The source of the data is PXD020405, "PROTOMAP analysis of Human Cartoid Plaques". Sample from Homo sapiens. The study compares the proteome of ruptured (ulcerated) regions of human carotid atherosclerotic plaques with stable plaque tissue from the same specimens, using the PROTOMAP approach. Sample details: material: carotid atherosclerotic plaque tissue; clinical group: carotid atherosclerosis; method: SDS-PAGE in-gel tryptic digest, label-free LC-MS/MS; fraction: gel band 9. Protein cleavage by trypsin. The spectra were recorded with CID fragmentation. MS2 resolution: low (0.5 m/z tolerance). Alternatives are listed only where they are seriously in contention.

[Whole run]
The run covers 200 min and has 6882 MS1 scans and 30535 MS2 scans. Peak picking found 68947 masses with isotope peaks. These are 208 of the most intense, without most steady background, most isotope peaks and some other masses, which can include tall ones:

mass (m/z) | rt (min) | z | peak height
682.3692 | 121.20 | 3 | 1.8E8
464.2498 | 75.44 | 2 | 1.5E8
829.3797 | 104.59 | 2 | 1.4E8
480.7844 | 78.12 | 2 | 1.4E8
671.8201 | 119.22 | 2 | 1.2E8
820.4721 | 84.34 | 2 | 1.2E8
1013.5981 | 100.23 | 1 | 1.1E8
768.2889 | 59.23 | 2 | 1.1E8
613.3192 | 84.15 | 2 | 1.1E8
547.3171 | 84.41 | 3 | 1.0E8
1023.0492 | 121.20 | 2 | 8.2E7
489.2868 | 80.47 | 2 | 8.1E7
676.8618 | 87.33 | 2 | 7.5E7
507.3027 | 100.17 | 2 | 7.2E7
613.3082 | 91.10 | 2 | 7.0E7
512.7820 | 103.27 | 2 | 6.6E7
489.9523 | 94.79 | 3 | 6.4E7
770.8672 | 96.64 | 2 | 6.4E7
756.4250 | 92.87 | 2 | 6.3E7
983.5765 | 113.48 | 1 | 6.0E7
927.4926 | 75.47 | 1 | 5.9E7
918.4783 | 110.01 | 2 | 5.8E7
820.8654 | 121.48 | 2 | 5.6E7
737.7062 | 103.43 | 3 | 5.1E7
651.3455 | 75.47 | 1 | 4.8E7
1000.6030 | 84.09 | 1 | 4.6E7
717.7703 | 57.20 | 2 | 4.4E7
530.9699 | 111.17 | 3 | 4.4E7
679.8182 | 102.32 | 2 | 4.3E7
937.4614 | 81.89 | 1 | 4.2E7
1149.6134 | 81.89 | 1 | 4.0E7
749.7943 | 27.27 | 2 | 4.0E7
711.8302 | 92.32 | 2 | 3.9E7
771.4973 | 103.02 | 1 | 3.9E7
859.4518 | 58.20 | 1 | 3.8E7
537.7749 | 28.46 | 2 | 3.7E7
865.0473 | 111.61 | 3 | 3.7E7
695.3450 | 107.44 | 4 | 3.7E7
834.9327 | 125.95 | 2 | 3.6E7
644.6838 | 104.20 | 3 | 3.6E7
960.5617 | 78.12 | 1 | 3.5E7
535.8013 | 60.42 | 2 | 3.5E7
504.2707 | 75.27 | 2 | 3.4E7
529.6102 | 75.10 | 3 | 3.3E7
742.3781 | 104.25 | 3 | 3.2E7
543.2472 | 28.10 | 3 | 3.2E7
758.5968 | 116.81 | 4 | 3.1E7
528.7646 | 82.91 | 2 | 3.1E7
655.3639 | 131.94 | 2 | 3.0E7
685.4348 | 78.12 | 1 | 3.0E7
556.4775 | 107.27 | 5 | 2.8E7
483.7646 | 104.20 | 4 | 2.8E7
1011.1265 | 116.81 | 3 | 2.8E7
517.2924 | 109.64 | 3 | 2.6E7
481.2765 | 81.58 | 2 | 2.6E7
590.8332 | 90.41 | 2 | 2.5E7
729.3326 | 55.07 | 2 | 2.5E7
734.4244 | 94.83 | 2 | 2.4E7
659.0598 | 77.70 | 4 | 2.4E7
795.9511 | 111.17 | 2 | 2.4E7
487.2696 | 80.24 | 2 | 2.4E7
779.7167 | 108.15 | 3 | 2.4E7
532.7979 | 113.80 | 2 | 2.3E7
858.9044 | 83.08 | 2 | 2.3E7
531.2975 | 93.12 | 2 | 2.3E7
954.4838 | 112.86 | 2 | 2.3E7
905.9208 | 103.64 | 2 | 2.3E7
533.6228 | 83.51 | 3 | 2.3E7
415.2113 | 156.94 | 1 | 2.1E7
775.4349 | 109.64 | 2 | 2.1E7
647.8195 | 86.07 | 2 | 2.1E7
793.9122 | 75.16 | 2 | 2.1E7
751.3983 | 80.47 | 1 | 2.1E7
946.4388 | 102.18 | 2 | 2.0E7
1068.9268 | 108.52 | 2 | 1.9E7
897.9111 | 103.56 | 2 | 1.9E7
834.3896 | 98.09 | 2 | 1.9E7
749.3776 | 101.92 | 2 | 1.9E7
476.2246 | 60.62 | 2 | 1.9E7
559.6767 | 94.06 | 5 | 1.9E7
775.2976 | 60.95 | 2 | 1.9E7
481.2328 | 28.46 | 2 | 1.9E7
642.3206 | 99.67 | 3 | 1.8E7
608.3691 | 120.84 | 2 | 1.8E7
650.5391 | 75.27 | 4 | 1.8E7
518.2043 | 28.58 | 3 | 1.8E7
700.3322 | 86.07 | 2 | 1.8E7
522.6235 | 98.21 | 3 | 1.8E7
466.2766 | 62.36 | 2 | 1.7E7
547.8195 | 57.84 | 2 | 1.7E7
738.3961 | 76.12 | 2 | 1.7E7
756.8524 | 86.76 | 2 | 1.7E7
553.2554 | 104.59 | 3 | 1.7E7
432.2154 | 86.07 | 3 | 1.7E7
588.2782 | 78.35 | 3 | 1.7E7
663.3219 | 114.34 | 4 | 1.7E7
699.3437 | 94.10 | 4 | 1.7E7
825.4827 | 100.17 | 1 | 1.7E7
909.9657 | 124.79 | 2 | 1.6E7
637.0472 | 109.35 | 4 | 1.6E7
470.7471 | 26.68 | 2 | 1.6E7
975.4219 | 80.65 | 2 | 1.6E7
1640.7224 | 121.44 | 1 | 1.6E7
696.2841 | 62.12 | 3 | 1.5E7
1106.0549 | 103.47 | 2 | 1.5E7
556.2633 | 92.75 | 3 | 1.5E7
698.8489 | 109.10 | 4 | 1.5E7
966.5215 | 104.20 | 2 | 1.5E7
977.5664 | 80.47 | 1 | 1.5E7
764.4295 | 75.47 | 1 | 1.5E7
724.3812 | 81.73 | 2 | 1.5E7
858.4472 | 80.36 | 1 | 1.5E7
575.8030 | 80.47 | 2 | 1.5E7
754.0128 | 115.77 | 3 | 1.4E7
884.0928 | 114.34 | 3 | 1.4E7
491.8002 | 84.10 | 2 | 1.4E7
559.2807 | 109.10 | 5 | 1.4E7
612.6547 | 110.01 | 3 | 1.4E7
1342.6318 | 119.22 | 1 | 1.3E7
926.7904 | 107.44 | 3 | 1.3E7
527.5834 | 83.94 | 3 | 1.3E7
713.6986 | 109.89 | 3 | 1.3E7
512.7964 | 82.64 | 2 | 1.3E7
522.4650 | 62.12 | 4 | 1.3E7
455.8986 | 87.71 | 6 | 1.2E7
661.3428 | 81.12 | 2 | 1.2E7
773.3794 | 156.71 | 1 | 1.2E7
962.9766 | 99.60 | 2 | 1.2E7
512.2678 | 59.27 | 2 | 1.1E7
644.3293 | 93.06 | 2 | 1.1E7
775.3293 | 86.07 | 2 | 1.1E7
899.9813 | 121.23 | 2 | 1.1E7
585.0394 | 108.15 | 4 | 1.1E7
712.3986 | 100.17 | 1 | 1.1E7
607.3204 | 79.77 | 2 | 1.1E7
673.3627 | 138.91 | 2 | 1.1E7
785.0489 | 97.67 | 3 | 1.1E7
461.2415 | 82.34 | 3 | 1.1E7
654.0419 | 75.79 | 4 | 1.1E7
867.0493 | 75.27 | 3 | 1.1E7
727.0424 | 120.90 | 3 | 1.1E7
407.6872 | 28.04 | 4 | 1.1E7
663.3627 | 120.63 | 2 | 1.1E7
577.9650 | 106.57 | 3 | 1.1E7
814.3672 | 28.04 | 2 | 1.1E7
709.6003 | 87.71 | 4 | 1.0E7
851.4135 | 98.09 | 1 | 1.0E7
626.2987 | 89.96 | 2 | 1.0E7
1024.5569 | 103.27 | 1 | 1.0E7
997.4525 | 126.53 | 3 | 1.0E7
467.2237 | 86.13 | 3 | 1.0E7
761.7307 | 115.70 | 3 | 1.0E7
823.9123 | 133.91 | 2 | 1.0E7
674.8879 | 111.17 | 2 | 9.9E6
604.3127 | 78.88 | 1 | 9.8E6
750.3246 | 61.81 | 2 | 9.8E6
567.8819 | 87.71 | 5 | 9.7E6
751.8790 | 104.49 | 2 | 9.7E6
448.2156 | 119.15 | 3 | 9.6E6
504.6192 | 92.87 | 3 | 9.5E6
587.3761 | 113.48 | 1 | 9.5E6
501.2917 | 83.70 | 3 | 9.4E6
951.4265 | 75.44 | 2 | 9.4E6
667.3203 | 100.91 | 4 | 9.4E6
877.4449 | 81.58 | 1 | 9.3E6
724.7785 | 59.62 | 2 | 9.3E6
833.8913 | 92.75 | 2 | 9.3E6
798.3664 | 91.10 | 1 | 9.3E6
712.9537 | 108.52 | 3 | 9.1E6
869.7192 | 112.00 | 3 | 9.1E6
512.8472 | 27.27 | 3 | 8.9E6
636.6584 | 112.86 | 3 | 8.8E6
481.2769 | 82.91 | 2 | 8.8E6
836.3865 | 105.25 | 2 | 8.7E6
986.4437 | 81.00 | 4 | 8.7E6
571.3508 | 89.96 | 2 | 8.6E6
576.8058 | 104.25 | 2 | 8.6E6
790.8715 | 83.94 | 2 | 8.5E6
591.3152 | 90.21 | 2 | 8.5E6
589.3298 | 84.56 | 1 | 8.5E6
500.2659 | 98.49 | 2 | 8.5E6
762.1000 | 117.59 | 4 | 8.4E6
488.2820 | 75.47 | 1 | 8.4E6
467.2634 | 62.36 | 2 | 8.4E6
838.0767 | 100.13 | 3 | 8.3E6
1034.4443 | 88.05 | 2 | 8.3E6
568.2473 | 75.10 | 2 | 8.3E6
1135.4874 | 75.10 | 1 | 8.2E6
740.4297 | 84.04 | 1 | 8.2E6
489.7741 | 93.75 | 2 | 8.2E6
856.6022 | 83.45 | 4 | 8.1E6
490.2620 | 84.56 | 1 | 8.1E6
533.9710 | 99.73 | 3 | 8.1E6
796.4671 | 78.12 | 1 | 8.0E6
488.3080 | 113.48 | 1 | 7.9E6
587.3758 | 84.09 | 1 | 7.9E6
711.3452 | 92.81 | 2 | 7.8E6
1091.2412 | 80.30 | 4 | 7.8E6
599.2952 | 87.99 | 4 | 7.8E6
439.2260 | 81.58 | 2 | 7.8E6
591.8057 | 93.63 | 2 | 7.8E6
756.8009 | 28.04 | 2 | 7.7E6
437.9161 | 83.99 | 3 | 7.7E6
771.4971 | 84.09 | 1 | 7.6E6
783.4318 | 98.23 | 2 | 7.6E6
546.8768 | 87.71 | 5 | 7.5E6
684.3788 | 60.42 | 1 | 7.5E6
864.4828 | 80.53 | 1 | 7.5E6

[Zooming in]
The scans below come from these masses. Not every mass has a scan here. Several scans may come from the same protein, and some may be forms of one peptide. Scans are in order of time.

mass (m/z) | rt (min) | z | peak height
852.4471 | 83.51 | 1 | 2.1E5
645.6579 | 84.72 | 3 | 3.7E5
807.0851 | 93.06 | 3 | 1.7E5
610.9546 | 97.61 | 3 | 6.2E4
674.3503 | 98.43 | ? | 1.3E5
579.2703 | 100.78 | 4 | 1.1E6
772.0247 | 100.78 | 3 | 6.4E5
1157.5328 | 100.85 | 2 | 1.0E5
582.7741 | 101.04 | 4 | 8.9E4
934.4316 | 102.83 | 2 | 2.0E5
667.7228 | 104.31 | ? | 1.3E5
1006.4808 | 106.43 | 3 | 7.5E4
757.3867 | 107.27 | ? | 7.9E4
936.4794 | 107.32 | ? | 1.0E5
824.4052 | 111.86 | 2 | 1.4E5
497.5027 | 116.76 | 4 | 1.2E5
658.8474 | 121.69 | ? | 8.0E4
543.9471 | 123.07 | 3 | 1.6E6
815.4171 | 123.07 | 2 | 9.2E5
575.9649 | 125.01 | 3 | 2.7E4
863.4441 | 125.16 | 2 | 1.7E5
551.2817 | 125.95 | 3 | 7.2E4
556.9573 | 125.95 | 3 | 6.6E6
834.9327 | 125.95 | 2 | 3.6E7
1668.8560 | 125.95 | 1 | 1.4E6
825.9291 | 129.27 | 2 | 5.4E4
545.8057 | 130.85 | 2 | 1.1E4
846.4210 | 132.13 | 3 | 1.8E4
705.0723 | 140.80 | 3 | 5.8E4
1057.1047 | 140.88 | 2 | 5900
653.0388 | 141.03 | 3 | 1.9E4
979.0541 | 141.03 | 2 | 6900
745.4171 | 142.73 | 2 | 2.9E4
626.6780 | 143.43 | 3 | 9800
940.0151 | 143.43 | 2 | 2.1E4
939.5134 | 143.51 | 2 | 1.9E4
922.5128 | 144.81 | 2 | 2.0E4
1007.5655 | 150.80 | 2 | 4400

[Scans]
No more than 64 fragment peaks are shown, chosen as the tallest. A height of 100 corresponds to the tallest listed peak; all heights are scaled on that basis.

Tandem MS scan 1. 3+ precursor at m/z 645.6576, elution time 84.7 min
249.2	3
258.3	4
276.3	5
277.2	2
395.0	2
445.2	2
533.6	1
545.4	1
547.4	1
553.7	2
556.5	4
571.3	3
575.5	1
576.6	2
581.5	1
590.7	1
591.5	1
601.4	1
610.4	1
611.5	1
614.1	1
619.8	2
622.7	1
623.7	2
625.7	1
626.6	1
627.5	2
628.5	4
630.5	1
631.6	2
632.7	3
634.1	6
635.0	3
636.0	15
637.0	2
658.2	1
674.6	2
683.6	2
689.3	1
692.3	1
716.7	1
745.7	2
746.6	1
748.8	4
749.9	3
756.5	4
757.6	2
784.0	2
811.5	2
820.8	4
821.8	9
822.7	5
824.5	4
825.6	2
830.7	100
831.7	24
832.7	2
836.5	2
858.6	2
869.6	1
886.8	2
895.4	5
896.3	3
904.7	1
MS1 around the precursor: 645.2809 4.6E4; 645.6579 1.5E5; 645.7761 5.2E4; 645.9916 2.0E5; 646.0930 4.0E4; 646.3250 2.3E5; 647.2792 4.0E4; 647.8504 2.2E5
Labelled peaks:
m/z 249.2: a2
m/z 258.3: y2-H2O
m/z 276.3: y2
m/z 556.5: y9^2
m/z 756.5: y6
m/z 757.6: y6+i
m/z 824.5: b6
m/z 825.6: b6+i
m/z 830.7: b13^2
Proposed peptide: YLYLRN(+0.98)NQIDHIDEK - 0.75; YLYLRNN(+0.98)QIDHIDEK - 0.15; YLYLRNNQ(+0.98)IDHIDEK - 0.10
The site of the modification is ambiguous.

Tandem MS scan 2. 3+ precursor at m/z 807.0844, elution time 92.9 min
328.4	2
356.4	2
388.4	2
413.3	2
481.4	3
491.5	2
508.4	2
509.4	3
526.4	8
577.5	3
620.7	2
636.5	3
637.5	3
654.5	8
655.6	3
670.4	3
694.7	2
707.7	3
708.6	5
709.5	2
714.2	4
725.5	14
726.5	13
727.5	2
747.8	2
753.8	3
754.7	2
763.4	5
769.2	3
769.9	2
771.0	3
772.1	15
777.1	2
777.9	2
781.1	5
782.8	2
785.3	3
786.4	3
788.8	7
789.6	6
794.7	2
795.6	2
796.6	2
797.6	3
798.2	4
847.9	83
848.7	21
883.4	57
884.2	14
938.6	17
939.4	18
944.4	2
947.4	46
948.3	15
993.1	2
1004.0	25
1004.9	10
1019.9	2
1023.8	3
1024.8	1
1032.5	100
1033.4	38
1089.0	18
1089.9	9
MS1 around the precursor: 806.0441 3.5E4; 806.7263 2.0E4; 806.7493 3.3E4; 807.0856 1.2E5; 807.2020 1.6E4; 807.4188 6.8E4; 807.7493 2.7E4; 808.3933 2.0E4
Labelled peaks:
m/z 356.4: b4
m/z 509.4: b6-NH3
m/z 526.4: b6
m/z 637.5: b7-NH3
m/z 654.5: b7
m/z 655.6: b7+i
m/z 725.5: b8
m/z 771.0: y16^2
m/z 797.6: y8-NH3
m/z 847.9: y18^2
m/z 883.4: y19^2
m/z 938.6: y20-H2O^2
m/z 947.4: y20^2
m/z 993.1: b21^2
m/z 1004.0: y21^2
m/z 1032.5: y22^2
m/z 1089.0: y23^2
Proposed peptide: GGQIGLQAPGLSVSGPQ(+0.98)GHLESGSGK - 0.50

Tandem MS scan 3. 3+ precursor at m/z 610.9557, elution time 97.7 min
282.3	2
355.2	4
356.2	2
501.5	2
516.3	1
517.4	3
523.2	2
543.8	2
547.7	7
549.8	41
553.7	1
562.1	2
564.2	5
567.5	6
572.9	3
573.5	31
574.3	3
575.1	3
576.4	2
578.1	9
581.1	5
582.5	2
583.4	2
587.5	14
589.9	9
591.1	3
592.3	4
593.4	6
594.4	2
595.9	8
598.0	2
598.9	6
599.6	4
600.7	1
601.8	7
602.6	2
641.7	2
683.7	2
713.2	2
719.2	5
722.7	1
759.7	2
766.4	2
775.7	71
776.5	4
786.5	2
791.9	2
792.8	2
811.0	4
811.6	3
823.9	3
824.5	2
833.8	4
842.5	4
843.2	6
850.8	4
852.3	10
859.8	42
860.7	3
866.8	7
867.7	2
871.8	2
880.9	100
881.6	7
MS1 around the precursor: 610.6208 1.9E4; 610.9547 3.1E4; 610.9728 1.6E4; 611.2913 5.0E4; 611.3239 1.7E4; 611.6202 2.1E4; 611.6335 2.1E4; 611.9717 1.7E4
Labelled peaks:
m/z 355.2: b4
m/z 811.0: y14^2
m/z 859.8: y15^2
Proposed peptide: LPGSSKIFSVYC(+57.02)DQET - 0.30

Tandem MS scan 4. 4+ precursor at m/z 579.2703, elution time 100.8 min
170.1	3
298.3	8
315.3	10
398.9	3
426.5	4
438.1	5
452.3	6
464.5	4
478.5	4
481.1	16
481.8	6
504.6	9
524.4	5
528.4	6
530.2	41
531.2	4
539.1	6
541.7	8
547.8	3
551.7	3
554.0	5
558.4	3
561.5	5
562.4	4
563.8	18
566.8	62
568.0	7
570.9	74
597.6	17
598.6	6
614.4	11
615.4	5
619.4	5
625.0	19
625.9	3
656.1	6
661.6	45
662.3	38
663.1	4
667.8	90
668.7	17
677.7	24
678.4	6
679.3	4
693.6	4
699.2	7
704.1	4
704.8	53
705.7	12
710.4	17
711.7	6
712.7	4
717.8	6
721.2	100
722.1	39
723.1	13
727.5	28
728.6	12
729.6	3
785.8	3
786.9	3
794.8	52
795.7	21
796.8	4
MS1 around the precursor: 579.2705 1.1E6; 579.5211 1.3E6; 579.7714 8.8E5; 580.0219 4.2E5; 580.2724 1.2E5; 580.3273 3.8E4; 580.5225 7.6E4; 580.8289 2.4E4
Labelled peaks:
m/z 298.3: b2-NH3
m/z 315.3: b2
m/z 504.6: y8^2
m/z 530.2: y13^3
m/z 554.0: y9^2
m/z 597.6: y10^2
m/z 614.4: b5
m/z 615.4: b5+i
m/z 625.0: y16^3
m/z 667.8: y17^3
m/z 677.7: y11^2
m/z 710.4: b6-NH3 or y18^3
m/z 721.2: y12^2
m/z 727.5: b6
m/z 728.6: b6+i
m/z 794.8: y13^2
Proposed peptide: WQQGNIFSC(+57.02)SVMHEALHNR - 0.99

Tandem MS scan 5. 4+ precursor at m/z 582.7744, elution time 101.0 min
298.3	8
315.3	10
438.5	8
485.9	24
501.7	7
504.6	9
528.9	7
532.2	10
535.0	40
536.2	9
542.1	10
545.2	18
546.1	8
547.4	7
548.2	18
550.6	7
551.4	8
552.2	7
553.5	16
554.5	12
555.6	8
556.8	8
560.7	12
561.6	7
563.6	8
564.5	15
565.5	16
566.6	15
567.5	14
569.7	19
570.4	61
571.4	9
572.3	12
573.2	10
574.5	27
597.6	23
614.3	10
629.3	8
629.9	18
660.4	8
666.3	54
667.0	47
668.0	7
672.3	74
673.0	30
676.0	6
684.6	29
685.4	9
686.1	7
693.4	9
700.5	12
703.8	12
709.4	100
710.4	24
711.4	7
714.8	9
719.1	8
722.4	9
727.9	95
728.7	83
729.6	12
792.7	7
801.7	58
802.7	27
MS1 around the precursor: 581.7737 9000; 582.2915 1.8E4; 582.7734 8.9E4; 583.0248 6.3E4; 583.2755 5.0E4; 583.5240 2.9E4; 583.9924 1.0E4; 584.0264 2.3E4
Relative to scan 4, this peptide measures about 14.02 Da heavier. Shared peaks include that scan's b2, b5 and y10^2. Shifted by that mass, divided by the ion's charge: scan 4's y11^2 to 684.6, y12^2 to 727.9, y13^2 to 801.7, y13^3 to 535.0, y17^3 to 672.3.
Labelled peaks:
m/z 315.3: b2
m/z 535.0: y13^3
m/z 597.6: y10^2
m/z 614.3: b5
m/z 672.3: y17^3
m/z 684.6: y11^2
m/z 709.4: b6-H2O
m/z 710.4: b6-H2O+i
m/z 727.9: y12^2
m/z 801.7: y13^2
Proposed peptide: WQQGNIFSC(+71.04)SVMHEALHNR - 0.70

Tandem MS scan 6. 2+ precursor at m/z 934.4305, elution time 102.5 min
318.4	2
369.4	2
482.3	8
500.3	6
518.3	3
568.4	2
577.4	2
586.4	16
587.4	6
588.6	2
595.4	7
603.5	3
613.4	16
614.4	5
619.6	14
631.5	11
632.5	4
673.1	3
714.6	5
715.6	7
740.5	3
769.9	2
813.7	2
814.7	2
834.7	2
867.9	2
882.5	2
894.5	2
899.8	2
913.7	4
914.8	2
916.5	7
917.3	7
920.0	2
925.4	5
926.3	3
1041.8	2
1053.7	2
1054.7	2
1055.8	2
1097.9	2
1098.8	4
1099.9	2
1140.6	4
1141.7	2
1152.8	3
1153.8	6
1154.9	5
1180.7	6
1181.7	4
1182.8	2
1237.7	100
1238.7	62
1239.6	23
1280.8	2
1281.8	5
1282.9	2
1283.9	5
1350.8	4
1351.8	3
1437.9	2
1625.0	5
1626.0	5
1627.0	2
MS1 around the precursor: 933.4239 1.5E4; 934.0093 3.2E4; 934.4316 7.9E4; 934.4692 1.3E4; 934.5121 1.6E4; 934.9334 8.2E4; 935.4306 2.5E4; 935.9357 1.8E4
Labelled peaks:
m/z 500.3: b5-H2O
m/z 518.3: b5
m/z 577.4: y4
m/z 613.4: b6-H2O
m/z 614.4: b6-H2O+i
m/z 619.6: y9^2
m/z 631.5: b6
m/z 632.5: b6+i
m/z 769.9: y12^2
m/z 925.4: parent-H2O^2
m/z 1140.6: y8
m/z 1141.7: y8+i
m/z 1237.7: y9
m/z 1238.7: y9+i
m/z 1350.8: y10
m/z 1351.8: y10+i
Proposed peptide: ISETSLPPD(+57.02)MYEC(+57.02)LR - 0.35; ISETSLPPDM(+57.02)YEC(+57.02)LR - 0.25; ISETSLPPDMYE(+57.02)C(+57.02)LR - 0.10
The site of the modification is ambiguous.

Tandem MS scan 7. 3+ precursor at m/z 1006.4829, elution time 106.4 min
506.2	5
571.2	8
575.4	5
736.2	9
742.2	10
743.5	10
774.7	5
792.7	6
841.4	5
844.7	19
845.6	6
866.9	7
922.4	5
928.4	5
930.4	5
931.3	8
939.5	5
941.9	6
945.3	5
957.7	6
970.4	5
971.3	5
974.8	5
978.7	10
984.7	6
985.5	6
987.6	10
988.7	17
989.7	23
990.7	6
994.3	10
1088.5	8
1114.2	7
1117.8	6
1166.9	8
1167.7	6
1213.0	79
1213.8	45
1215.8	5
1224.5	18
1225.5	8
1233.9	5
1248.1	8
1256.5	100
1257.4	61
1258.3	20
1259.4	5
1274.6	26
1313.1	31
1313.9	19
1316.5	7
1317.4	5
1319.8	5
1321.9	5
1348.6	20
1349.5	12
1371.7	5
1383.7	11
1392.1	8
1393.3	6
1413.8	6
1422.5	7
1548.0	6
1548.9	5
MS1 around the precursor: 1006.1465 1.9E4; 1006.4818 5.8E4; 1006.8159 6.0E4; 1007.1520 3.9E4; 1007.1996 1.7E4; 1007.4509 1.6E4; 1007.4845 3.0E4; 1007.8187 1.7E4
Labelled peaks:
m/z 571.2: b5
m/z 736.2: b13^2
m/z 743.5: y6
m/z 844.7: y7
m/z 845.6: y7+i
m/z 928.4: b8
m/z 930.4: y16^2
m/z 939.5: y8-H2O
m/z 957.7: y8
m/z 1224.5: y21^2
m/z 1319.8: y11
m/z 1371.7: b12
Proposed peptide: VKNNDPEMTEVNVNNSDC(+57.02)ITNEILVR - 0.99

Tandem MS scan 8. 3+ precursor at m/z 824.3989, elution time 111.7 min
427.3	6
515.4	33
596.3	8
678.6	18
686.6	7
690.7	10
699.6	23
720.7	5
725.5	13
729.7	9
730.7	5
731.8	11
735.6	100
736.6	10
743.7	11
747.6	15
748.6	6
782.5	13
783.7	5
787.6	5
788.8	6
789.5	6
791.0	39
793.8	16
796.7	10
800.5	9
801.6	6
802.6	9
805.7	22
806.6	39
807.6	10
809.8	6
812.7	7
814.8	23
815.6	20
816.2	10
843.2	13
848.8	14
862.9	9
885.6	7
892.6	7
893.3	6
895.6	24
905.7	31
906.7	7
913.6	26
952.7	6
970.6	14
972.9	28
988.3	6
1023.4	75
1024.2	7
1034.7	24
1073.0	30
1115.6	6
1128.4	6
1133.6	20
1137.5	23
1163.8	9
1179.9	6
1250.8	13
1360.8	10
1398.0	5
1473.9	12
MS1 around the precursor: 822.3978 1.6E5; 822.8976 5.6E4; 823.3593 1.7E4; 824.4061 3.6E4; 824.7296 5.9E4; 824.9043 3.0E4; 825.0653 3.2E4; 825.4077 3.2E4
Labelled peaks:
m/z 427.3: b4
m/z 731.8: b13-H2O^2
m/z 743.7: y12^2
m/z 747.6: y6
m/z 748.6: y6+i
m/z 791.0: y20^3
m/z 793.8: y13^2
m/z 805.7: b14^2
m/z 843.2: y14^2
m/z 862.9: b15^2
m/z 892.6: y15^2
m/z 972.9: y16^2
m/z 1023.4: y17^2
m/z 1073.0: y18^2
m/z 1137.5: y19^2
Proposed peptide: TPEVTC(+57.02)VVVD(+57.02)VSHEDPEVQFK - 0.20; TPEVTC(+57.02)VVVDVSH(+57.02)EDPEVQFK - 0.20; TPEVTC(+57.02)VVVDVSHE(+57.02)DPEVQFK - 0.15; TPEVTC(+57.02)VVVDVSHED(+57.02)PEVQFK - 0.10
The site of the modification is ambiguous.

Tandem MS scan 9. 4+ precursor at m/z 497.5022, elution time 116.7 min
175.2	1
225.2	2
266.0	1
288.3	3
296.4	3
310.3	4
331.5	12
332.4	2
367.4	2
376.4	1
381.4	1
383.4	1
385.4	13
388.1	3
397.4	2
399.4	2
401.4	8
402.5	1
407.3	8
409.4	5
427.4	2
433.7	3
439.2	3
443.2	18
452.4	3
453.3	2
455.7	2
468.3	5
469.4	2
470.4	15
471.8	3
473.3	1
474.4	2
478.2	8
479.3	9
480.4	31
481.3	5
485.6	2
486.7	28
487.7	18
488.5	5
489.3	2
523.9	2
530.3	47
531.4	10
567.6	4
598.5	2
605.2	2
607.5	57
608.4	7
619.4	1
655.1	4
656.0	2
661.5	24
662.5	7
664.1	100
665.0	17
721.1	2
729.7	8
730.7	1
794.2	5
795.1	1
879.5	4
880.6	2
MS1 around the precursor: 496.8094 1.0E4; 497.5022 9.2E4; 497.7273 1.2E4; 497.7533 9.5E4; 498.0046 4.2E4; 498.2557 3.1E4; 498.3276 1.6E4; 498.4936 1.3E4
Labelled peaks:
m/z 288.3: y2
m/z 331.5: y5^2
m/z 401.4: y3
m/z 402.5: y3+i
m/z 443.2: b12^3
m/z 530.3: y4
m/z 531.4: y4+i
m/z 607.5: b11^2
m/z 661.5: y5
m/z 662.5: y5+i
m/z 664.1: b12^2
m/z 794.2: b14^2
Proposed peptide: N(+0.98)NKDSHSLTTNIMEILR - 0.50; NN(+0.98)KDSHSLTTNIMEILR - 0.40
The site of the modification is ambiguous.

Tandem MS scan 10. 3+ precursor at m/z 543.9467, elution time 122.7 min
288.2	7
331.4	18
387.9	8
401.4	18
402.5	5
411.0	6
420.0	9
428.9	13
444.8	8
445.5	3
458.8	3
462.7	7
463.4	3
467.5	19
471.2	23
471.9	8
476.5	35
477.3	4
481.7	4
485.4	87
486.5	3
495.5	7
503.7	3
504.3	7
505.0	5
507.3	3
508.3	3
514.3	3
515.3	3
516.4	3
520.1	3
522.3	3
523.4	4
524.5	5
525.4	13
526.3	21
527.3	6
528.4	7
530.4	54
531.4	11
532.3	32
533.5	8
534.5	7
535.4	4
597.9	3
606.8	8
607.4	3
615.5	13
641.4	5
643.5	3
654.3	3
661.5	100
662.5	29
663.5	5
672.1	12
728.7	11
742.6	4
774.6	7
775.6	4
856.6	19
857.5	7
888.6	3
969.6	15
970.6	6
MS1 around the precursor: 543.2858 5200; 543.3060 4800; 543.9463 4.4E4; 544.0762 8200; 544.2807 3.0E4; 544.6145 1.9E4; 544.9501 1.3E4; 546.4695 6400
Labelled peaks:
m/z 288.2: y2
m/z 331.4: y5^2
m/z 387.9: y6^2
m/z 401.4: y3
m/z 402.5: y3+i
m/z 420.0: b8-H2O^2
m/z 428.9: b8^2
m/z 476.5: b9-H2O^2
m/z 485.4: b9^2
m/z 495.5: y8^2
m/z 522.3: b5-H2O
m/z 530.4: y4
m/z 531.4: y4+i
m/z 615.5: b11^2
m/z 641.4: b6
m/z 643.5: y5-H2O
m/z 661.5: y5
m/z 662.5: y5+i
m/z 672.1: b12^2
m/z 728.7: b13^2
m/z 774.6: y6
m/z 775.6: y6+i
m/z 856.6: b8
m/z 857.5: b8+i
m/z 888.6: y7
m/z 969.6: b9
m/z 970.6: b9+i
Proposed peptide: DSHSLTTNIMEILR - 0.99

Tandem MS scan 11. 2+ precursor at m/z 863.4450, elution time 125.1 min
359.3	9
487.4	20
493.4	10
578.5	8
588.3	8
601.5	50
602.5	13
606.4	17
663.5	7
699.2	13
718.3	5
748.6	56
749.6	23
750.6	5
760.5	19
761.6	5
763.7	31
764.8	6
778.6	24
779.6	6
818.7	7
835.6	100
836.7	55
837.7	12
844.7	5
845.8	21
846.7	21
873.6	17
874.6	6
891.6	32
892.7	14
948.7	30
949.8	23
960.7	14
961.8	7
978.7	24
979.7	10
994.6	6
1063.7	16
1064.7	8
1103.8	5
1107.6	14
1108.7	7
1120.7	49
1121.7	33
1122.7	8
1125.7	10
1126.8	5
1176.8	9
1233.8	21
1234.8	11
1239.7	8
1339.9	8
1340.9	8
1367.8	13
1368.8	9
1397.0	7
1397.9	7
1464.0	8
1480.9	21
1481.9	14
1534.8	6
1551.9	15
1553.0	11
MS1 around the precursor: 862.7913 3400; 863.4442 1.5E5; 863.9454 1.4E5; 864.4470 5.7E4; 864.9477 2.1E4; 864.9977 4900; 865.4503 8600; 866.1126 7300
Labelled peaks:
m/z 359.3: y3
m/z 487.4: y4
m/z 493.4: b4
m/z 578.5: a5
m/z 588.3: b5-H2O
m/z 601.5: y5
m/z 602.5: y5+i
m/z 606.4: b5
m/z 699.2: y11^2
m/z 748.6: y6
m/z 749.6: y6+i
m/z 760.5: b6-H2O
m/z 761.6: b6-H2O+i
m/z 763.7: y12^2
m/z 778.6: b6
m/z 779.6: b6+i
m/z 818.7: y7-NH3
m/z 835.6: y7
m/z 836.7: y7+i
m/z 873.6: b7-H2O
m/z 891.6: b7
m/z 892.7: b7+i
m/z 948.7: y8
m/z 949.8: y8+i
m/z 960.7: b8-H2O
m/z 961.8: b8-H2O+i
m/z 978.7: b8
m/z 979.7: b8+i
m/z 1103.8: y9-NH3
m/z 1107.6: b9-H2O
m/z 1108.7: b9-H2O+i
m/z 1120.7: y9
m/z 1121.7: y9+i
m/z 1125.7: b9
m/z 1126.8: b9+i
m/z 1233.8: y10
m/z 1234.8: y10+i
m/z 1239.7: b10
m/z 1367.8: b11
m/z 1368.8: b11+i
m/z 1397.0: y11
m/z 1397.9: y11+i
m/z 1464.0: b12-NH3
m/z 1480.9: b12
m/z 1481.9: b12+i
m/z 1534.8: b13-NH3
m/z 1551.9: b13
m/z 1553.0: b13+i
Proposed peptide: SLEYLD(+57.02)LSFNQIAR - 0.75

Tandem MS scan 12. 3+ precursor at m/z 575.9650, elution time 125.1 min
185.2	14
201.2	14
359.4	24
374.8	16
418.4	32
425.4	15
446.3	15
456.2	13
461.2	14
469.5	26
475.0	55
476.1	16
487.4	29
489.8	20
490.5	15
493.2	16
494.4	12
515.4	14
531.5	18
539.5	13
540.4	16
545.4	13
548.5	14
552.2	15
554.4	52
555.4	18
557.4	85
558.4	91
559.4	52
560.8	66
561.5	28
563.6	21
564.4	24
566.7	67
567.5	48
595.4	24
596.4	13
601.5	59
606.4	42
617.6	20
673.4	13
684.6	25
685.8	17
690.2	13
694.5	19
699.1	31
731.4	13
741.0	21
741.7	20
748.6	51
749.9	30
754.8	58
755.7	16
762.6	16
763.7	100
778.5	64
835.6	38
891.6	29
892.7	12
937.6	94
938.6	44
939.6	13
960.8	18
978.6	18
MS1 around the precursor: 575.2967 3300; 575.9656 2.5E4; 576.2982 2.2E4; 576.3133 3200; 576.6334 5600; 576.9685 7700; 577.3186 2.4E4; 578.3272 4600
Labelled peaks:
m/z 201.2: b2
m/z 359.4: y3
m/z 374.8: y6^2
m/z 418.4: y7^2
m/z 446.3: b7^2
m/z 475.0: y8^2
m/z 487.4: y4
m/z 489.8: b8^2
m/z 554.4: b9-H2O^2
m/z 560.8: y9^2
m/z 563.6: b9^2
m/z 601.5: y5
m/z 606.4: b5
m/z 617.6: y10^2
m/z 684.6: b11^2
m/z 699.1: y11^2
m/z 741.0: b12^2
m/z 748.6: y6
m/z 763.7: y12^2
m/z 778.5: b6
m/z 835.6: y7
m/z 891.6: b7
m/z 892.7: b7+i
m/z 978.6: b8
Proposed peptide: SLEYLD(+57.02)LSFNQIAR - 0.90

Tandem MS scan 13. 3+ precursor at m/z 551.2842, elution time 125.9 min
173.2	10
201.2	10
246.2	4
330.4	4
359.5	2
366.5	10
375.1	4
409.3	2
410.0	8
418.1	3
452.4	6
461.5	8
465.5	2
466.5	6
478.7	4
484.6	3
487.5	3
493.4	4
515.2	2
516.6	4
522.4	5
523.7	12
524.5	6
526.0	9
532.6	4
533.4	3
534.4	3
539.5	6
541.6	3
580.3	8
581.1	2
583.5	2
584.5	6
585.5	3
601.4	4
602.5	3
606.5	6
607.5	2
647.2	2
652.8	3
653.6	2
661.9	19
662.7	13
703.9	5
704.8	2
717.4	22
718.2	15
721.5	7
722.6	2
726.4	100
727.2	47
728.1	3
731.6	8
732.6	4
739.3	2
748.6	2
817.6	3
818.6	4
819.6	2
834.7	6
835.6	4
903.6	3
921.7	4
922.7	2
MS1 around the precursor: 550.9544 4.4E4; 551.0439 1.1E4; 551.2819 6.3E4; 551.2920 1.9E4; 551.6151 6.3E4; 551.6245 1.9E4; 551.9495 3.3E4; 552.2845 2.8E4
Labelled peaks: -
Proposed peptide: unidentified

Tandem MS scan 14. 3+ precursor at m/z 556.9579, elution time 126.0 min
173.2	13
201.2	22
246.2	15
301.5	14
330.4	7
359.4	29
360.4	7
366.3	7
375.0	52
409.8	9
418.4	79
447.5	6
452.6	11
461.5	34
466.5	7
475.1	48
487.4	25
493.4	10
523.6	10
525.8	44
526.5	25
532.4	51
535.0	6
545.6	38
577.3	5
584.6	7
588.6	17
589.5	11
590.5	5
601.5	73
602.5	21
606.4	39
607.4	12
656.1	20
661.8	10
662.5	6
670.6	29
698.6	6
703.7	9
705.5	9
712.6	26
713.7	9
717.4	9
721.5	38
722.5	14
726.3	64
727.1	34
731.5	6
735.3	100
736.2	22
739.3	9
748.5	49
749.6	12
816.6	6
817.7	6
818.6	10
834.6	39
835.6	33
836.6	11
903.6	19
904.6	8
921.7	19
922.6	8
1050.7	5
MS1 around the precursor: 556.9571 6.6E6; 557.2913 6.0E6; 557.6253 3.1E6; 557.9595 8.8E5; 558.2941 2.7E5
Relative to scan 12, the neutral mass is about 57.02 Da lighter. Shared peaks include that scan's b5, y3, y4, y5, y6, y6^2, y7^2 and y8^2. Moved by the same mass, divided by the ion's charge: scan 12's b6 to 721.5, b7 to 834.6, b8 to 921.7, b8^2 to 461.5, b9^2 to 535.0.
Labelled peaks:
m/z 173.2: a2
m/z 201.2: b2
m/z 246.2: y2
m/z 301.5: y5^2
m/z 330.4: b3
m/z 359.4: y3
m/z 360.4: y3+i
m/z 375.0: y6^2
m/z 418.4: y7^2
m/z 461.5: b8^2
m/z 475.1: y8^2
m/z 487.4: y4
m/z 493.4: b4
m/z 523.6: y9-H2O^2
m/z 525.8: b9-H2O^2
m/z 532.4: y9^2
m/z 535.0: b9^2
m/z 601.5: y5
m/z 602.5: y5+i
m/z 606.4: b5
m/z 607.4: b5+i
m/z 656.1: b11^2
m/z 670.6: y11^2
m/z 703.7: b12-H2O^2
m/z 712.6: b12^2
m/z 721.5: b6
m/z 722.5: b6+i
m/z 731.5: y6-NH3
m/z 735.3: y12^2
m/z 748.5: y6
m/z 749.6: y6+i
m/z 816.6: b7-H2O
m/z 834.6: b7
m/z 903.6: b8-H2O
m/z 904.6: b8-H2O+i
m/z 921.7: b8
m/z 922.6: b8+i
Proposed peptide: SLEYLDLSFNQIAR - 0.99

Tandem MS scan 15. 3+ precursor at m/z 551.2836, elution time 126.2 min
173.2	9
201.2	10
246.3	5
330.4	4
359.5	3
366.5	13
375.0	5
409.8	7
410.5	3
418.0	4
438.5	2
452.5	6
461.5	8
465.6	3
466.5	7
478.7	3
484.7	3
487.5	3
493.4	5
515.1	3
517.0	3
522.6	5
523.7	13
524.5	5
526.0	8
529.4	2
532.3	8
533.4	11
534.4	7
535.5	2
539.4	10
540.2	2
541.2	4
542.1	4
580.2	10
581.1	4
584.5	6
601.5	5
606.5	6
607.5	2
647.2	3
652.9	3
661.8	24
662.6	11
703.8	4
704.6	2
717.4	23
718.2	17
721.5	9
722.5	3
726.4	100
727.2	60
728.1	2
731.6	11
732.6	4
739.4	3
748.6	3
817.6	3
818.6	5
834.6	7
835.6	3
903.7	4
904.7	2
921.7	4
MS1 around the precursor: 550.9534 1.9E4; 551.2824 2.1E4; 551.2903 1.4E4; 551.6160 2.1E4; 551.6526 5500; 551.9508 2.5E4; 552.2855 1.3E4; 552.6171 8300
Labelled peaks: -
Proposed peptide: not identified

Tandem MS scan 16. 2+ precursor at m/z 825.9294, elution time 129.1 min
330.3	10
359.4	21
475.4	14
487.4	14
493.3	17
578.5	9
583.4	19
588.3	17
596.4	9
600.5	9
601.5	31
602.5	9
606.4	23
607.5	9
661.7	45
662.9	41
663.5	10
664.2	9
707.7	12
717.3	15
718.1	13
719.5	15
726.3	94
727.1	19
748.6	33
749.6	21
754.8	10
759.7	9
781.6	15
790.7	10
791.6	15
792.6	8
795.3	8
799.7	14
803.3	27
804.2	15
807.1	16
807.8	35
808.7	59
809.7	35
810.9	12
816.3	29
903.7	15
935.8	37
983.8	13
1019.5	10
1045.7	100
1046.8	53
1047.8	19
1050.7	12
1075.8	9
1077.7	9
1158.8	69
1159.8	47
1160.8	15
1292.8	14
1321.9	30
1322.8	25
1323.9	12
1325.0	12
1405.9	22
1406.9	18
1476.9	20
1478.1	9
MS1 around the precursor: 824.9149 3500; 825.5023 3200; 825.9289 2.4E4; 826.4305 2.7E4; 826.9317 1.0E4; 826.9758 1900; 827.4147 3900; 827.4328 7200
Compared with scan 14, the neutral mass is about 18.01 Da lighter. Recurring here: that scan's b3, b4, b5, y3, y4, y5 and y6. Moved by the same mass, divided by the ion's charge: that scan's b8 to 903.7, y11^2 to 661.7, y12^2 to 726.3.
Labelled peaks:
m/z 330.3: b3
m/z 359.4: y3
m/z 475.4: b4-H2O
m/z 487.4: y4
m/z 493.3: b4
m/z 578.5: a5
m/z 583.4: y5-H2O
m/z 601.5: y5
m/z 602.5: y5+i
m/z 606.4: b5
m/z 607.5: b5+i
m/z 661.7: y11^2
m/z 726.3: y12^2
m/z 748.6: y6
m/z 903.7: b8
m/z 1045.7: y9
m/z 1046.8: y9+i
m/z 1050.7: b9
m/z 1158.8: y10
m/z 1159.8: y10+i
m/z 1292.8: b11
m/z 1321.9: y11
m/z 1322.8: y11+i
m/z 1405.9: b12
m/z 1406.9: b12+i
m/z 1476.9: b13
m/z 1478.1: b13+i
Proposed peptide: SLEYLD(-18.01)LSFNQIAR - 0.70; SLEYLDLS(-18.01)FNQIAR - 0.20
The site of the modification is ambiguous.

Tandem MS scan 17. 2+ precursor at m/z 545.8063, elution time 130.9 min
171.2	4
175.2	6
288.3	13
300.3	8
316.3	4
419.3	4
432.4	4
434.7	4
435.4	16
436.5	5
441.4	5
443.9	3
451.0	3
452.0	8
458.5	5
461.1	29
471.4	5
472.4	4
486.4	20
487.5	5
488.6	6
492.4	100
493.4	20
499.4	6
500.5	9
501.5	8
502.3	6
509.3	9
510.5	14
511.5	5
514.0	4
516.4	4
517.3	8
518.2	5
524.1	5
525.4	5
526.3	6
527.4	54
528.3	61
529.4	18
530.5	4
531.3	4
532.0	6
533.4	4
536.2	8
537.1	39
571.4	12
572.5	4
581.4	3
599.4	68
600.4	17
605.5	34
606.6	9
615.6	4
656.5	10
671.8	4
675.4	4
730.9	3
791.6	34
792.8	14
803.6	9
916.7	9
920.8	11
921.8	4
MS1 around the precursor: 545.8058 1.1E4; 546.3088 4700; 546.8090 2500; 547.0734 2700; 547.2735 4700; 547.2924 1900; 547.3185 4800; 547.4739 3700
Labelled peaks: -
Proposed peptide: unassigned

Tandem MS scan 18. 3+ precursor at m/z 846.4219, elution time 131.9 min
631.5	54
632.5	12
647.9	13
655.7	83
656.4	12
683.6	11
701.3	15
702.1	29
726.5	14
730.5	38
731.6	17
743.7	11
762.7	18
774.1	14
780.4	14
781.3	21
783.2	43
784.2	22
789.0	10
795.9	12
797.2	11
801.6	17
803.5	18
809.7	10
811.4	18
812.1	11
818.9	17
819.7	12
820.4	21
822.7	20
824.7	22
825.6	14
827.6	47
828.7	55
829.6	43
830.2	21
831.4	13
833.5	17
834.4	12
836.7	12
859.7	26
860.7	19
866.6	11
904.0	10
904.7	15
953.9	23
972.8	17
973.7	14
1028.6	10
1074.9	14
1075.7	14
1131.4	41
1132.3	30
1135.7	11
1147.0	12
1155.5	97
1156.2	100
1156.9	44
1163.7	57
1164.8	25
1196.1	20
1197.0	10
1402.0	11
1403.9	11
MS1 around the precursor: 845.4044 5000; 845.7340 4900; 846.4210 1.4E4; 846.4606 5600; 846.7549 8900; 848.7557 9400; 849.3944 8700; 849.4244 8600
Labelled peaks:
m/z 631.5: y5
m/z 632.5: y5+i
m/z 702.1: b12^2
m/z 730.5: y6
m/z 731.6: y6+i
m/z 783.2: b13^2
m/z 859.7: y7
m/z 904.7: b15^2
m/z 972.8: y8
m/z 1135.7: y9
m/z 1155.5: y19^2
Proposed peptide: NIPTVNEN(+0.98)LENYYLEVNQLEK - 0.25; NIPTVNENLEN(+0.98)YYLEVNQLEK - 0.25; NIPTVN(+0.98)ENLENYYLEVNQLEK - 0.25; N(+0.98)IPTVNENLENYYLEVNQLEK - 0.05
The site of the modification is ambiguous.

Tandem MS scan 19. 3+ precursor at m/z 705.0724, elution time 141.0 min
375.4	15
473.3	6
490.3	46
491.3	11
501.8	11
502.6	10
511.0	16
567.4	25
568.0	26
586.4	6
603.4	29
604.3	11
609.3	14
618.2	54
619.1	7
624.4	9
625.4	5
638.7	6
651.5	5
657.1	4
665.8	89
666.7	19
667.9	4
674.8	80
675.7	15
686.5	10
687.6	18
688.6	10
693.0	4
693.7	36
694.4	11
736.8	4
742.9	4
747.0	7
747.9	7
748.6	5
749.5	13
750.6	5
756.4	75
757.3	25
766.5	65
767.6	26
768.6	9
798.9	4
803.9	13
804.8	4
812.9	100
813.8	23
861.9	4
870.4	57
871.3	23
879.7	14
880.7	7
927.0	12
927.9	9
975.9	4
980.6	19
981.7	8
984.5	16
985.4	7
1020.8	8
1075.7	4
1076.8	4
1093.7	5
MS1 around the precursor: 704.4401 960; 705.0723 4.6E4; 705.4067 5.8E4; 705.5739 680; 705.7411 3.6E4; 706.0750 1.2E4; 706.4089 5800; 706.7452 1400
Labelled peaks:
m/z 375.4: y3
m/z 473.3: y4-NH3
m/z 490.3: y4
m/z 491.3: y4+i
m/z 511.0: b10^2
m/z 567.4: b11^2
m/z 586.4: y5-NH3
m/z 603.4: y5
m/z 604.3: y5+i
m/z 618.2: b12^2
m/z 624.4: b6
m/z 674.8: b13^2
m/z 749.5: y6-NH3
m/z 750.6: y6-NH3+i
m/z 756.4: b14^2
m/z 766.5: y6
m/z 767.6: y6+i
m/z 812.9: b15^2
m/z 870.4: b16^2
m/z 879.7: y7 or a9
m/z 927.0: b17^2
m/z 980.6: y8
m/z 981.7: y8+i
m/z 1020.8: b10
m/z 1075.7: y9-H2O
m/z 1093.7: y9
Proposed peptide: RLPSGLPVSLLTLYLDNNK - 0.99

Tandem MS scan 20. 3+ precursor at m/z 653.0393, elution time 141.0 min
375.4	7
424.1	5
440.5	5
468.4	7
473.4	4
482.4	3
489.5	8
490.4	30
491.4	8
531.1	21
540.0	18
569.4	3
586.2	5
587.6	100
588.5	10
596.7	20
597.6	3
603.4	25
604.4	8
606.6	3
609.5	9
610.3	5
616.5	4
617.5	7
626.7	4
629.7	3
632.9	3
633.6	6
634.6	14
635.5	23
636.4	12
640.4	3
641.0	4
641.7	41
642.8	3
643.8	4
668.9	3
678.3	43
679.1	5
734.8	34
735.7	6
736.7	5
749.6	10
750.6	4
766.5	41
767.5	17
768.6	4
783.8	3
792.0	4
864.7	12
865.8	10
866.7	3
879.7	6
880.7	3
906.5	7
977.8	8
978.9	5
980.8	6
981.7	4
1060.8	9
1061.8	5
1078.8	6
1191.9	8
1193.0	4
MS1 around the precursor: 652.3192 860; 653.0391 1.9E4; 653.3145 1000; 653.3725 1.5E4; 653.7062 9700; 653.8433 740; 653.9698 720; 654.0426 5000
Against scan 19, this peptide measures about 156.10 Da lighter. Shared peaks include scan 19's y3, y4, y5 and y6. Shifted by that mass, divided by the ion's charge: scan 19's b6 to 468.4 (b5 here), b10 to 864.7 (b9 here), b11^2 to 489.5 (b10^2 here), b12^2 to 540.0 (b11^2 here), b13^2 to 596.7 (b12^2 here).
Labelled peaks:
m/z 375.4: y3
m/z 468.4: b5
m/z 489.5: b10^2
m/z 490.4: y4
m/z 491.4: y4+i
m/z 531.1: b11-H2O^2
m/z 540.0: b11^2
m/z 587.6: b12-H2O^2
m/z 596.7: b12^2
m/z 603.4: y5
m/z 604.4: y5+i
m/z 678.3: b13^2
m/z 734.8: b14^2
m/z 766.5: y6
m/z 767.5: y6+i
m/z 864.7: b9
m/z 879.7: y7
m/z 880.7: y7+i
m/z 977.8: b10
m/z 978.9: b10+i
m/z 1060.8: b11-H2O
m/z 1061.8: b11-H2O+i
m/z 1078.8: b11
m/z 1191.9: b12
m/z 1193.0: b12+i
Proposed peptide: LPSGLPVSLLTLYLDNNK - 0.90

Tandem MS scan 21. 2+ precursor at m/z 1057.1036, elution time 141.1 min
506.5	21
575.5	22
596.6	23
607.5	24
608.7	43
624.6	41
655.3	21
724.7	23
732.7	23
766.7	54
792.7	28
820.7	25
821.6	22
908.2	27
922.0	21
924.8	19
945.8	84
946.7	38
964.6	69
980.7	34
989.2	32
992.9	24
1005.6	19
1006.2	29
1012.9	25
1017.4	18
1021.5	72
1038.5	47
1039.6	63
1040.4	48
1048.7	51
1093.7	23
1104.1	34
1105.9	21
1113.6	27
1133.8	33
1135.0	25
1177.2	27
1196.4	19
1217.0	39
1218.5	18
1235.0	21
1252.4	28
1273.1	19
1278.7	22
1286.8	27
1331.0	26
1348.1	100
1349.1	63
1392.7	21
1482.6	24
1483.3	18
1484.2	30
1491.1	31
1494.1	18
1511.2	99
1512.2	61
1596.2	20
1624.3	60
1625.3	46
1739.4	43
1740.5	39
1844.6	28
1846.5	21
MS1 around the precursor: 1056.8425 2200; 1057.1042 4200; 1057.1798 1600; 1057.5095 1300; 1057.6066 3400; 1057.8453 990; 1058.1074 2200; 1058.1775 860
The same neutral mass as scan 19, at another charge and at about the same time. Recurring here: that scan's b6, y6, y8 and y9.
Labelled peaks:
m/z 596.6: a6
m/z 607.5: b6-NH3
m/z 624.6: b6
m/z 766.7: y6
m/z 792.7: a8
m/z 820.7: b8
m/z 980.7: y8
m/z 992.9: a10
m/z 1093.7: y9
m/z 1105.9: a11
m/z 1133.8: b11
m/z 1217.0: b12-H2O
m/z 1235.0: b12
m/z 1331.0: b13-NH3
m/z 1348.1: b13
m/z 1349.1: b13+i
m/z 1494.1: b14-NH3
m/z 1511.2: b14
m/z 1512.2: b14+i
m/z 1596.2: a15
m/z 1624.3: b15
m/z 1625.3: b15+i
m/z 1739.4: b16
m/z 1740.5: b16+i
Proposed peptide: RLPSGLPVSLLTLYLDNNK - 0.99

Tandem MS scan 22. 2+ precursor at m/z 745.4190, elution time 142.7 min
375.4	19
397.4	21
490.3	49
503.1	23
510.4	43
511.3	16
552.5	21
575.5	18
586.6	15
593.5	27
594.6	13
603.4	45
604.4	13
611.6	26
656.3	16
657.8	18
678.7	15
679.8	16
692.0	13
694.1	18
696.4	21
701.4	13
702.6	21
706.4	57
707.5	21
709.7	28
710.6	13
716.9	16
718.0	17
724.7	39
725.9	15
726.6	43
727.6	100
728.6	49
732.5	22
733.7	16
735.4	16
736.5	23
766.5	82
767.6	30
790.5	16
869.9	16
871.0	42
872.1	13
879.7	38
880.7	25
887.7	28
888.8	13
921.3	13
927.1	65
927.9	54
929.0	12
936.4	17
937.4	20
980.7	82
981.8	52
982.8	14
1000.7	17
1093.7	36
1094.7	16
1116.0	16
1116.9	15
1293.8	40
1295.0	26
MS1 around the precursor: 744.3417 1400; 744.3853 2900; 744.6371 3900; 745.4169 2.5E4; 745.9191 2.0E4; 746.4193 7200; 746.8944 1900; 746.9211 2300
Against scan 20, this peptide measures about 467.27 Da lighter. The peaks in common include scan 20's y3, y4, y5, y6 and y7. Shifted by that mass: that scan's b9 to 397.4 (b4 here), b10 to 510.4 (b5 here), b11 to 611.6 (b6 here), b12 to 724.7 (b7 here).
Labelled peaks:
m/z 375.4: y3
m/z 397.4: b4
m/z 490.3: y4
m/z 510.4: b5
m/z 511.3: b5+i
m/z 593.5: b6-H2O
m/z 594.6: b6-H2O+i
m/z 603.4: y5
m/z 604.4: y5+i
m/z 611.6: b6
m/z 724.7: b7
m/z 725.9: b7+i
m/z 736.5: parent-H2O^2
m/z 766.5: y6
m/z 767.6: y6+i
m/z 879.7: y7
m/z 880.7: y7+i
m/z 887.7: b8
m/z 888.8: b8+i
m/z 980.7: y8
m/z 981.8: y8+i
m/z 1000.7: b9
m/z 1093.7: y9
m/z 1094.7: y9+i
m/z 1116.0: b10
m/z 1293.8: y11
m/z 1295.0: y11+i
Proposed peptide: PVSLLTLYLDNNK - 0.99

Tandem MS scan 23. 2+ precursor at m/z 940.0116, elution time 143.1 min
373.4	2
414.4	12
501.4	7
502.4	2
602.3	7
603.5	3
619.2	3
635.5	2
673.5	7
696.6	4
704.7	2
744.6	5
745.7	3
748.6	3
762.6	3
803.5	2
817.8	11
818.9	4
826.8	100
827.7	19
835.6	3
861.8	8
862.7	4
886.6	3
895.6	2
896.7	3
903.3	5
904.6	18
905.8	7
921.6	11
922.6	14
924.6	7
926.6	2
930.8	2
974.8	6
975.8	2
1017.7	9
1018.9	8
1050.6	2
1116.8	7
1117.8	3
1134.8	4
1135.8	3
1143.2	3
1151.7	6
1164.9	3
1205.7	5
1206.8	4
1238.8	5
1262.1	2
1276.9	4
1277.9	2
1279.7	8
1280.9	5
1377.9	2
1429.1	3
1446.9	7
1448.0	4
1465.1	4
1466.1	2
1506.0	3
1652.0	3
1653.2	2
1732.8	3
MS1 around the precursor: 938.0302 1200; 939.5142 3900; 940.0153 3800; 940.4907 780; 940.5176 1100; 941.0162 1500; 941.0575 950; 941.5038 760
Labelled peaks:
m/z 414.4: y4
m/z 501.4: y5
m/z 502.4: y5+i
m/z 602.3: y6
m/z 603.5: y6+i
m/z 673.5: y7
m/z 704.7: y13^2
m/z 762.6: b6
m/z 817.8: y15-H2O^2
m/z 826.8: y15^2
m/z 861.8: b7
m/z 862.7: b7+i
m/z 886.6: y9-H2O
m/z 904.6: y9
m/z 974.8: b8
m/z 975.8: b8+i
m/z 1017.7: y10
m/z 1134.8: b9
m/z 1135.8: b9+i
m/z 1205.7: b10
m/z 1206.8: b10+i
m/z 1276.9: b11
m/z 1277.9: b11+i
m/z 1279.7: y12
m/z 1280.9: y12+i
m/z 1377.9: b12
m/z 1446.9: b13-H2O
m/z 1448.0: b13-H2O+i
m/z 1652.0: y15
m/z 1653.2: y15+i
Proposed peptide: ILPFQYVLC(+57.02)AATSPAVK selected as M+1 - 0.90

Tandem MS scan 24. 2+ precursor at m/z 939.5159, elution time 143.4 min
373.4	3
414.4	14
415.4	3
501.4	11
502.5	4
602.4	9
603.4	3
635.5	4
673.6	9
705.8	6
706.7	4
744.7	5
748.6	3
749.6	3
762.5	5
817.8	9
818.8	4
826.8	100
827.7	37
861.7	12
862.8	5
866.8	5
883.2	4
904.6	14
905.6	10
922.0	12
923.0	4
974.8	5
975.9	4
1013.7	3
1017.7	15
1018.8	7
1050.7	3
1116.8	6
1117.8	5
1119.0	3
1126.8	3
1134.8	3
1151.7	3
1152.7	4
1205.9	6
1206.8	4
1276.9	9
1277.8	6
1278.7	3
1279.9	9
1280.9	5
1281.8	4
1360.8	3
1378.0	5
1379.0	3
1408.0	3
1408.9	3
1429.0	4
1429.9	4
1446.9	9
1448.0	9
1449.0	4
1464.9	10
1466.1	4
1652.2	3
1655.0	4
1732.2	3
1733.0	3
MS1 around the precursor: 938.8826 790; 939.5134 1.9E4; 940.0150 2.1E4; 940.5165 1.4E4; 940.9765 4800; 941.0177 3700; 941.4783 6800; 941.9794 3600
Labelled peaks:
m/z 414.4: y4
m/z 415.4: y4+i
m/z 501.4: y5
m/z 502.5: y5+i
m/z 602.4: y6
m/z 603.4: y6+i
m/z 673.6: y7
m/z 762.5: b6
m/z 817.8: y15-H2O^2
m/z 826.8: y15^2
m/z 861.7: b7
m/z 862.8: b7+i
m/z 883.2: y16^2
m/z 904.6: y9
m/z 905.6: y9+i
m/z 974.8: b8
m/z 975.9: b8+i
m/z 1017.7: y10
m/z 1018.8: y10+i
m/z 1134.8: b9
m/z 1205.9: b10
m/z 1206.8: b10+i
m/z 1276.9: b11
m/z 1277.8: b11+i
m/z 1279.9: y12
m/z 1280.9: y12+i
m/z 1360.8: b12-NH3
m/z 1378.0: b12
m/z 1379.0: b12+i
m/z 1408.0: y13
m/z 1446.9: b13-H2O
m/z 1448.0: b13-H2O+i
m/z 1464.9: b13
m/z 1466.1: b13+i
m/z 1652.2: y15
m/z 1732.2: b16
m/z 1733.0: b16+i
Proposed peptide: ILPFQYVLC(+57.02)AATSPAVK - 0.99

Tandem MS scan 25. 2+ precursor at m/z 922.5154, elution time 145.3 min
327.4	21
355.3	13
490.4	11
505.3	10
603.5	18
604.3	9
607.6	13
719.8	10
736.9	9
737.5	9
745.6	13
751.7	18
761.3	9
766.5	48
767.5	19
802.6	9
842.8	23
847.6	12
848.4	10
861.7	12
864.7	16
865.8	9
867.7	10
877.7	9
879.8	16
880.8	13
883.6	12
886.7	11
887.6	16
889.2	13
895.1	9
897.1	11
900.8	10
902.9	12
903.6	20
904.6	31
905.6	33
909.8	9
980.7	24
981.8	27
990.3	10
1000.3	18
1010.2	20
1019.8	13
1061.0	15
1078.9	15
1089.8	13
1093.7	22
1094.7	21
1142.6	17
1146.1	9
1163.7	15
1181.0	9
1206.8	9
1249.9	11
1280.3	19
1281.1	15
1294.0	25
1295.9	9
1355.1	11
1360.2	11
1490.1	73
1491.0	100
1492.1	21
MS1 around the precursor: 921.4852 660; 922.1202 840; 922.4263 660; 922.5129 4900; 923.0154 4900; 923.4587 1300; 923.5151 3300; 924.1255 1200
Against scan 20, the neutral mass is about 113.08 Da lighter. Shared peaks include that scan's y4, y5, y6 and y7. Shifted by that mass: scan 20's b5 to 355.3 (b4 here), b9 to 751.7 (b8 here), b10 to 864.7 (b9 here), b12 to 1078.9 (b11 here).
Labelled peaks:
m/z 327.4: a4
m/z 355.3: b4
m/z 490.4: y4
m/z 603.5: y5
m/z 604.3: y5+i
m/z 745.6: y13^2
m/z 751.7: b8
m/z 766.5: y6
m/z 767.5: y6+i
m/z 861.7: y7-H2O
m/z 864.7: b9
m/z 865.8: b9+i
m/z 879.8: y7
m/z 980.7: y8
m/z 1078.9: b11
m/z 1093.7: y9
m/z 1206.8: y10
m/z 1294.0: y11
m/z 1355.1: b13
m/z 1490.1: y13
Proposed peptide: PSGLPVSLLTLYLDNNK - 0.99

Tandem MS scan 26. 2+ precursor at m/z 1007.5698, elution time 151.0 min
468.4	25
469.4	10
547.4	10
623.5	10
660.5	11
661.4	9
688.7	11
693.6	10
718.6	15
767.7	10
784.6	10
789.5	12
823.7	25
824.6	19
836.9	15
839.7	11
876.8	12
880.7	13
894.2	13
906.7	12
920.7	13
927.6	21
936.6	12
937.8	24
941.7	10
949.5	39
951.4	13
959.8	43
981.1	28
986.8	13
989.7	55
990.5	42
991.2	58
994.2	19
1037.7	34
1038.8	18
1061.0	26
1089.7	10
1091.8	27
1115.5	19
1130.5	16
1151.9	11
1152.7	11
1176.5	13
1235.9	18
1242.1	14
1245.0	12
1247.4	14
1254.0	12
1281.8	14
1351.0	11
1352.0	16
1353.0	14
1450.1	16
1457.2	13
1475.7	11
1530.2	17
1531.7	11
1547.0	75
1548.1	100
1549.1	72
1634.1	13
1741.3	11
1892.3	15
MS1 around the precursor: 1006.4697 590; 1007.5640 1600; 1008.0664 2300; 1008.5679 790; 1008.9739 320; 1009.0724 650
Against scan 20, the neutral mass is about 57.03 Da heavier. The peaks in common include that scan's b5. Shifted by that mass: that scan's y4 to 547.4, y5 to 660.5, y6 to 823.7, y7 to 936.6.
Labelled peaks:
m/z 468.4: b5
m/z 469.4: b5+i
m/z 547.4: y4
m/z 660.5: y5
m/z 823.7: y6
m/z 936.6: y7
m/z 951.4: y17^2
m/z 959.8: b10-H2O
m/z 1037.7: y8
m/z 1038.8: y8+i
m/z 1351.0: y11
m/z 1450.1: y12 or b14-H2O
m/z 1547.0: y13
Proposed peptide: LPSGLPVSLLTLYLD(+57.02)NNK - 0.50

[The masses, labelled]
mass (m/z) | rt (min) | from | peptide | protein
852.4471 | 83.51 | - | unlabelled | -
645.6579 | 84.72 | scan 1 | YLYLRN(+0.98)NQIDHIDEK (site uncertain) | LUM
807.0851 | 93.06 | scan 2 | GGQIGLQAPGLSVSGPQ(+0.98)GHLESGSGK (uncertain) | AHNAK, if the peptide is right
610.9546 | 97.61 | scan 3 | LPGSSKIFSVYC(+57.02)DQET (only a guess) | FGA, if the peptide is right
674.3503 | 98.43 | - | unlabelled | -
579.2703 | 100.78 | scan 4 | WQQGNIFSC(+57.02)SVMHEALHNR | IGHG3
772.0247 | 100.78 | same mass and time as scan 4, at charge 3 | WQQGNIFSC(+57.02)SVMHEALHNR | IGHG3
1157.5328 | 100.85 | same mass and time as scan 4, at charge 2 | WQQGNIFSC(+57.02)SVMHEALHNR | IGHG3
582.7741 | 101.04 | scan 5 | WQQGNIFSC(+71.04)SVMHEALHNR (uncertain) | IGHG3, if the peptide is right
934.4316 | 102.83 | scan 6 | ISETSLPPD(+57.02)MYEC(+57.02)LR (only a guess) | LUM, if the peptide is right
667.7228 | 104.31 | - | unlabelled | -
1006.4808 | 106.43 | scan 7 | VKNNDPEMTEVNVNNSDC(+57.02)ITNEILVR | LMOD1
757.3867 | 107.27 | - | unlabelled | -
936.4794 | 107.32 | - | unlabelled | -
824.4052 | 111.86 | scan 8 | TPEVTC(+57.02)VVVD(+57.02)VSHEDPEVQFK (only a guess) | IGHG3, if the peptide is right
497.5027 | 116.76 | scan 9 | N(+0.98)NKDSHSLTTNIMEILR (site uncertain) | FGA
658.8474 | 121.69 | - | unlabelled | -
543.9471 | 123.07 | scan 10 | DSHSLTTNIMEILR | FGA
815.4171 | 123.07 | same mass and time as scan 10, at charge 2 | DSHSLTTNIMEILR | FGA
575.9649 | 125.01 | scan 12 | SLEYLD(+57.02)LSFNQIAR | LUM
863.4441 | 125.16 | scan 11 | SLEYLD(+57.02)LSFNQIAR (uncertain) | LUM, if the peptide is right
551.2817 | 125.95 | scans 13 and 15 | unlabelled | -
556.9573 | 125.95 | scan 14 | SLEYLDLSFNQIAR | LUM
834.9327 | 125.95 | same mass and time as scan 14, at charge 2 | SLEYLDLSFNQIAR | LUM
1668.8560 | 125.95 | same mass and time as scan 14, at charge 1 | SLEYLDLSFNQIAR | LUM
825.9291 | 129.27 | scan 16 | SLEYLD(-18.01)LSFNQIAR (site uncertain) | LUM
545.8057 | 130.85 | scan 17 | unlabelled | -
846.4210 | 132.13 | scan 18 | NIPTVNEN(+0.98)LENYYLEVNQLEK (site uncertain) | LUM
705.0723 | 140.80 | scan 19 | RLPSGLPVSLLTLYLDNNK | LUM
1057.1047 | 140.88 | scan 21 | RLPSGLPVSLLTLYLDNNK | LUM
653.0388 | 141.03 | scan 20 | LPSGLPVSLLTLYLDNNK | LUM
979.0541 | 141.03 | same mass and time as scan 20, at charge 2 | LPSGLPVSLLTLYLDNNK | LUM
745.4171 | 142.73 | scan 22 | PVSLLTLYLDNNK | LUM
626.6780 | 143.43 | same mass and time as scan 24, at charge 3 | ILPFQYVLC(+57.02)AATSPAVK | TFCP2
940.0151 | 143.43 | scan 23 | ILPFQYVLC(+57.02)AATSPAVK selected as M+1 | TFCP2
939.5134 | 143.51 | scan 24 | ILPFQYVLC(+57.02)AATSPAVK | TFCP2
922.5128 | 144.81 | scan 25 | PSGLPVSLLTLYLDNNK | LUM
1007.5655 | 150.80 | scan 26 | LPSGLPVSLLTLYLD(+57.02)NNK (uncertain) | LUM, if the peptide is right

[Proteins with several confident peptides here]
- Scans 1, 12, 14, 16, 18, 19, 20, 21, 22 and 25: 7 peptides of Lumican (LUM, P51884). These scans cover residues 70-84, 185-216 and 268-288 of its 338 residues. Scans 6, 11 and 26 may belong here too.
- Scans 9 and 10: 2 peptides of Fibrinogen alpha chain (FGA, P02671). These scans cover residues 98-114 of its 866 residues. Scan 3 may belong here too.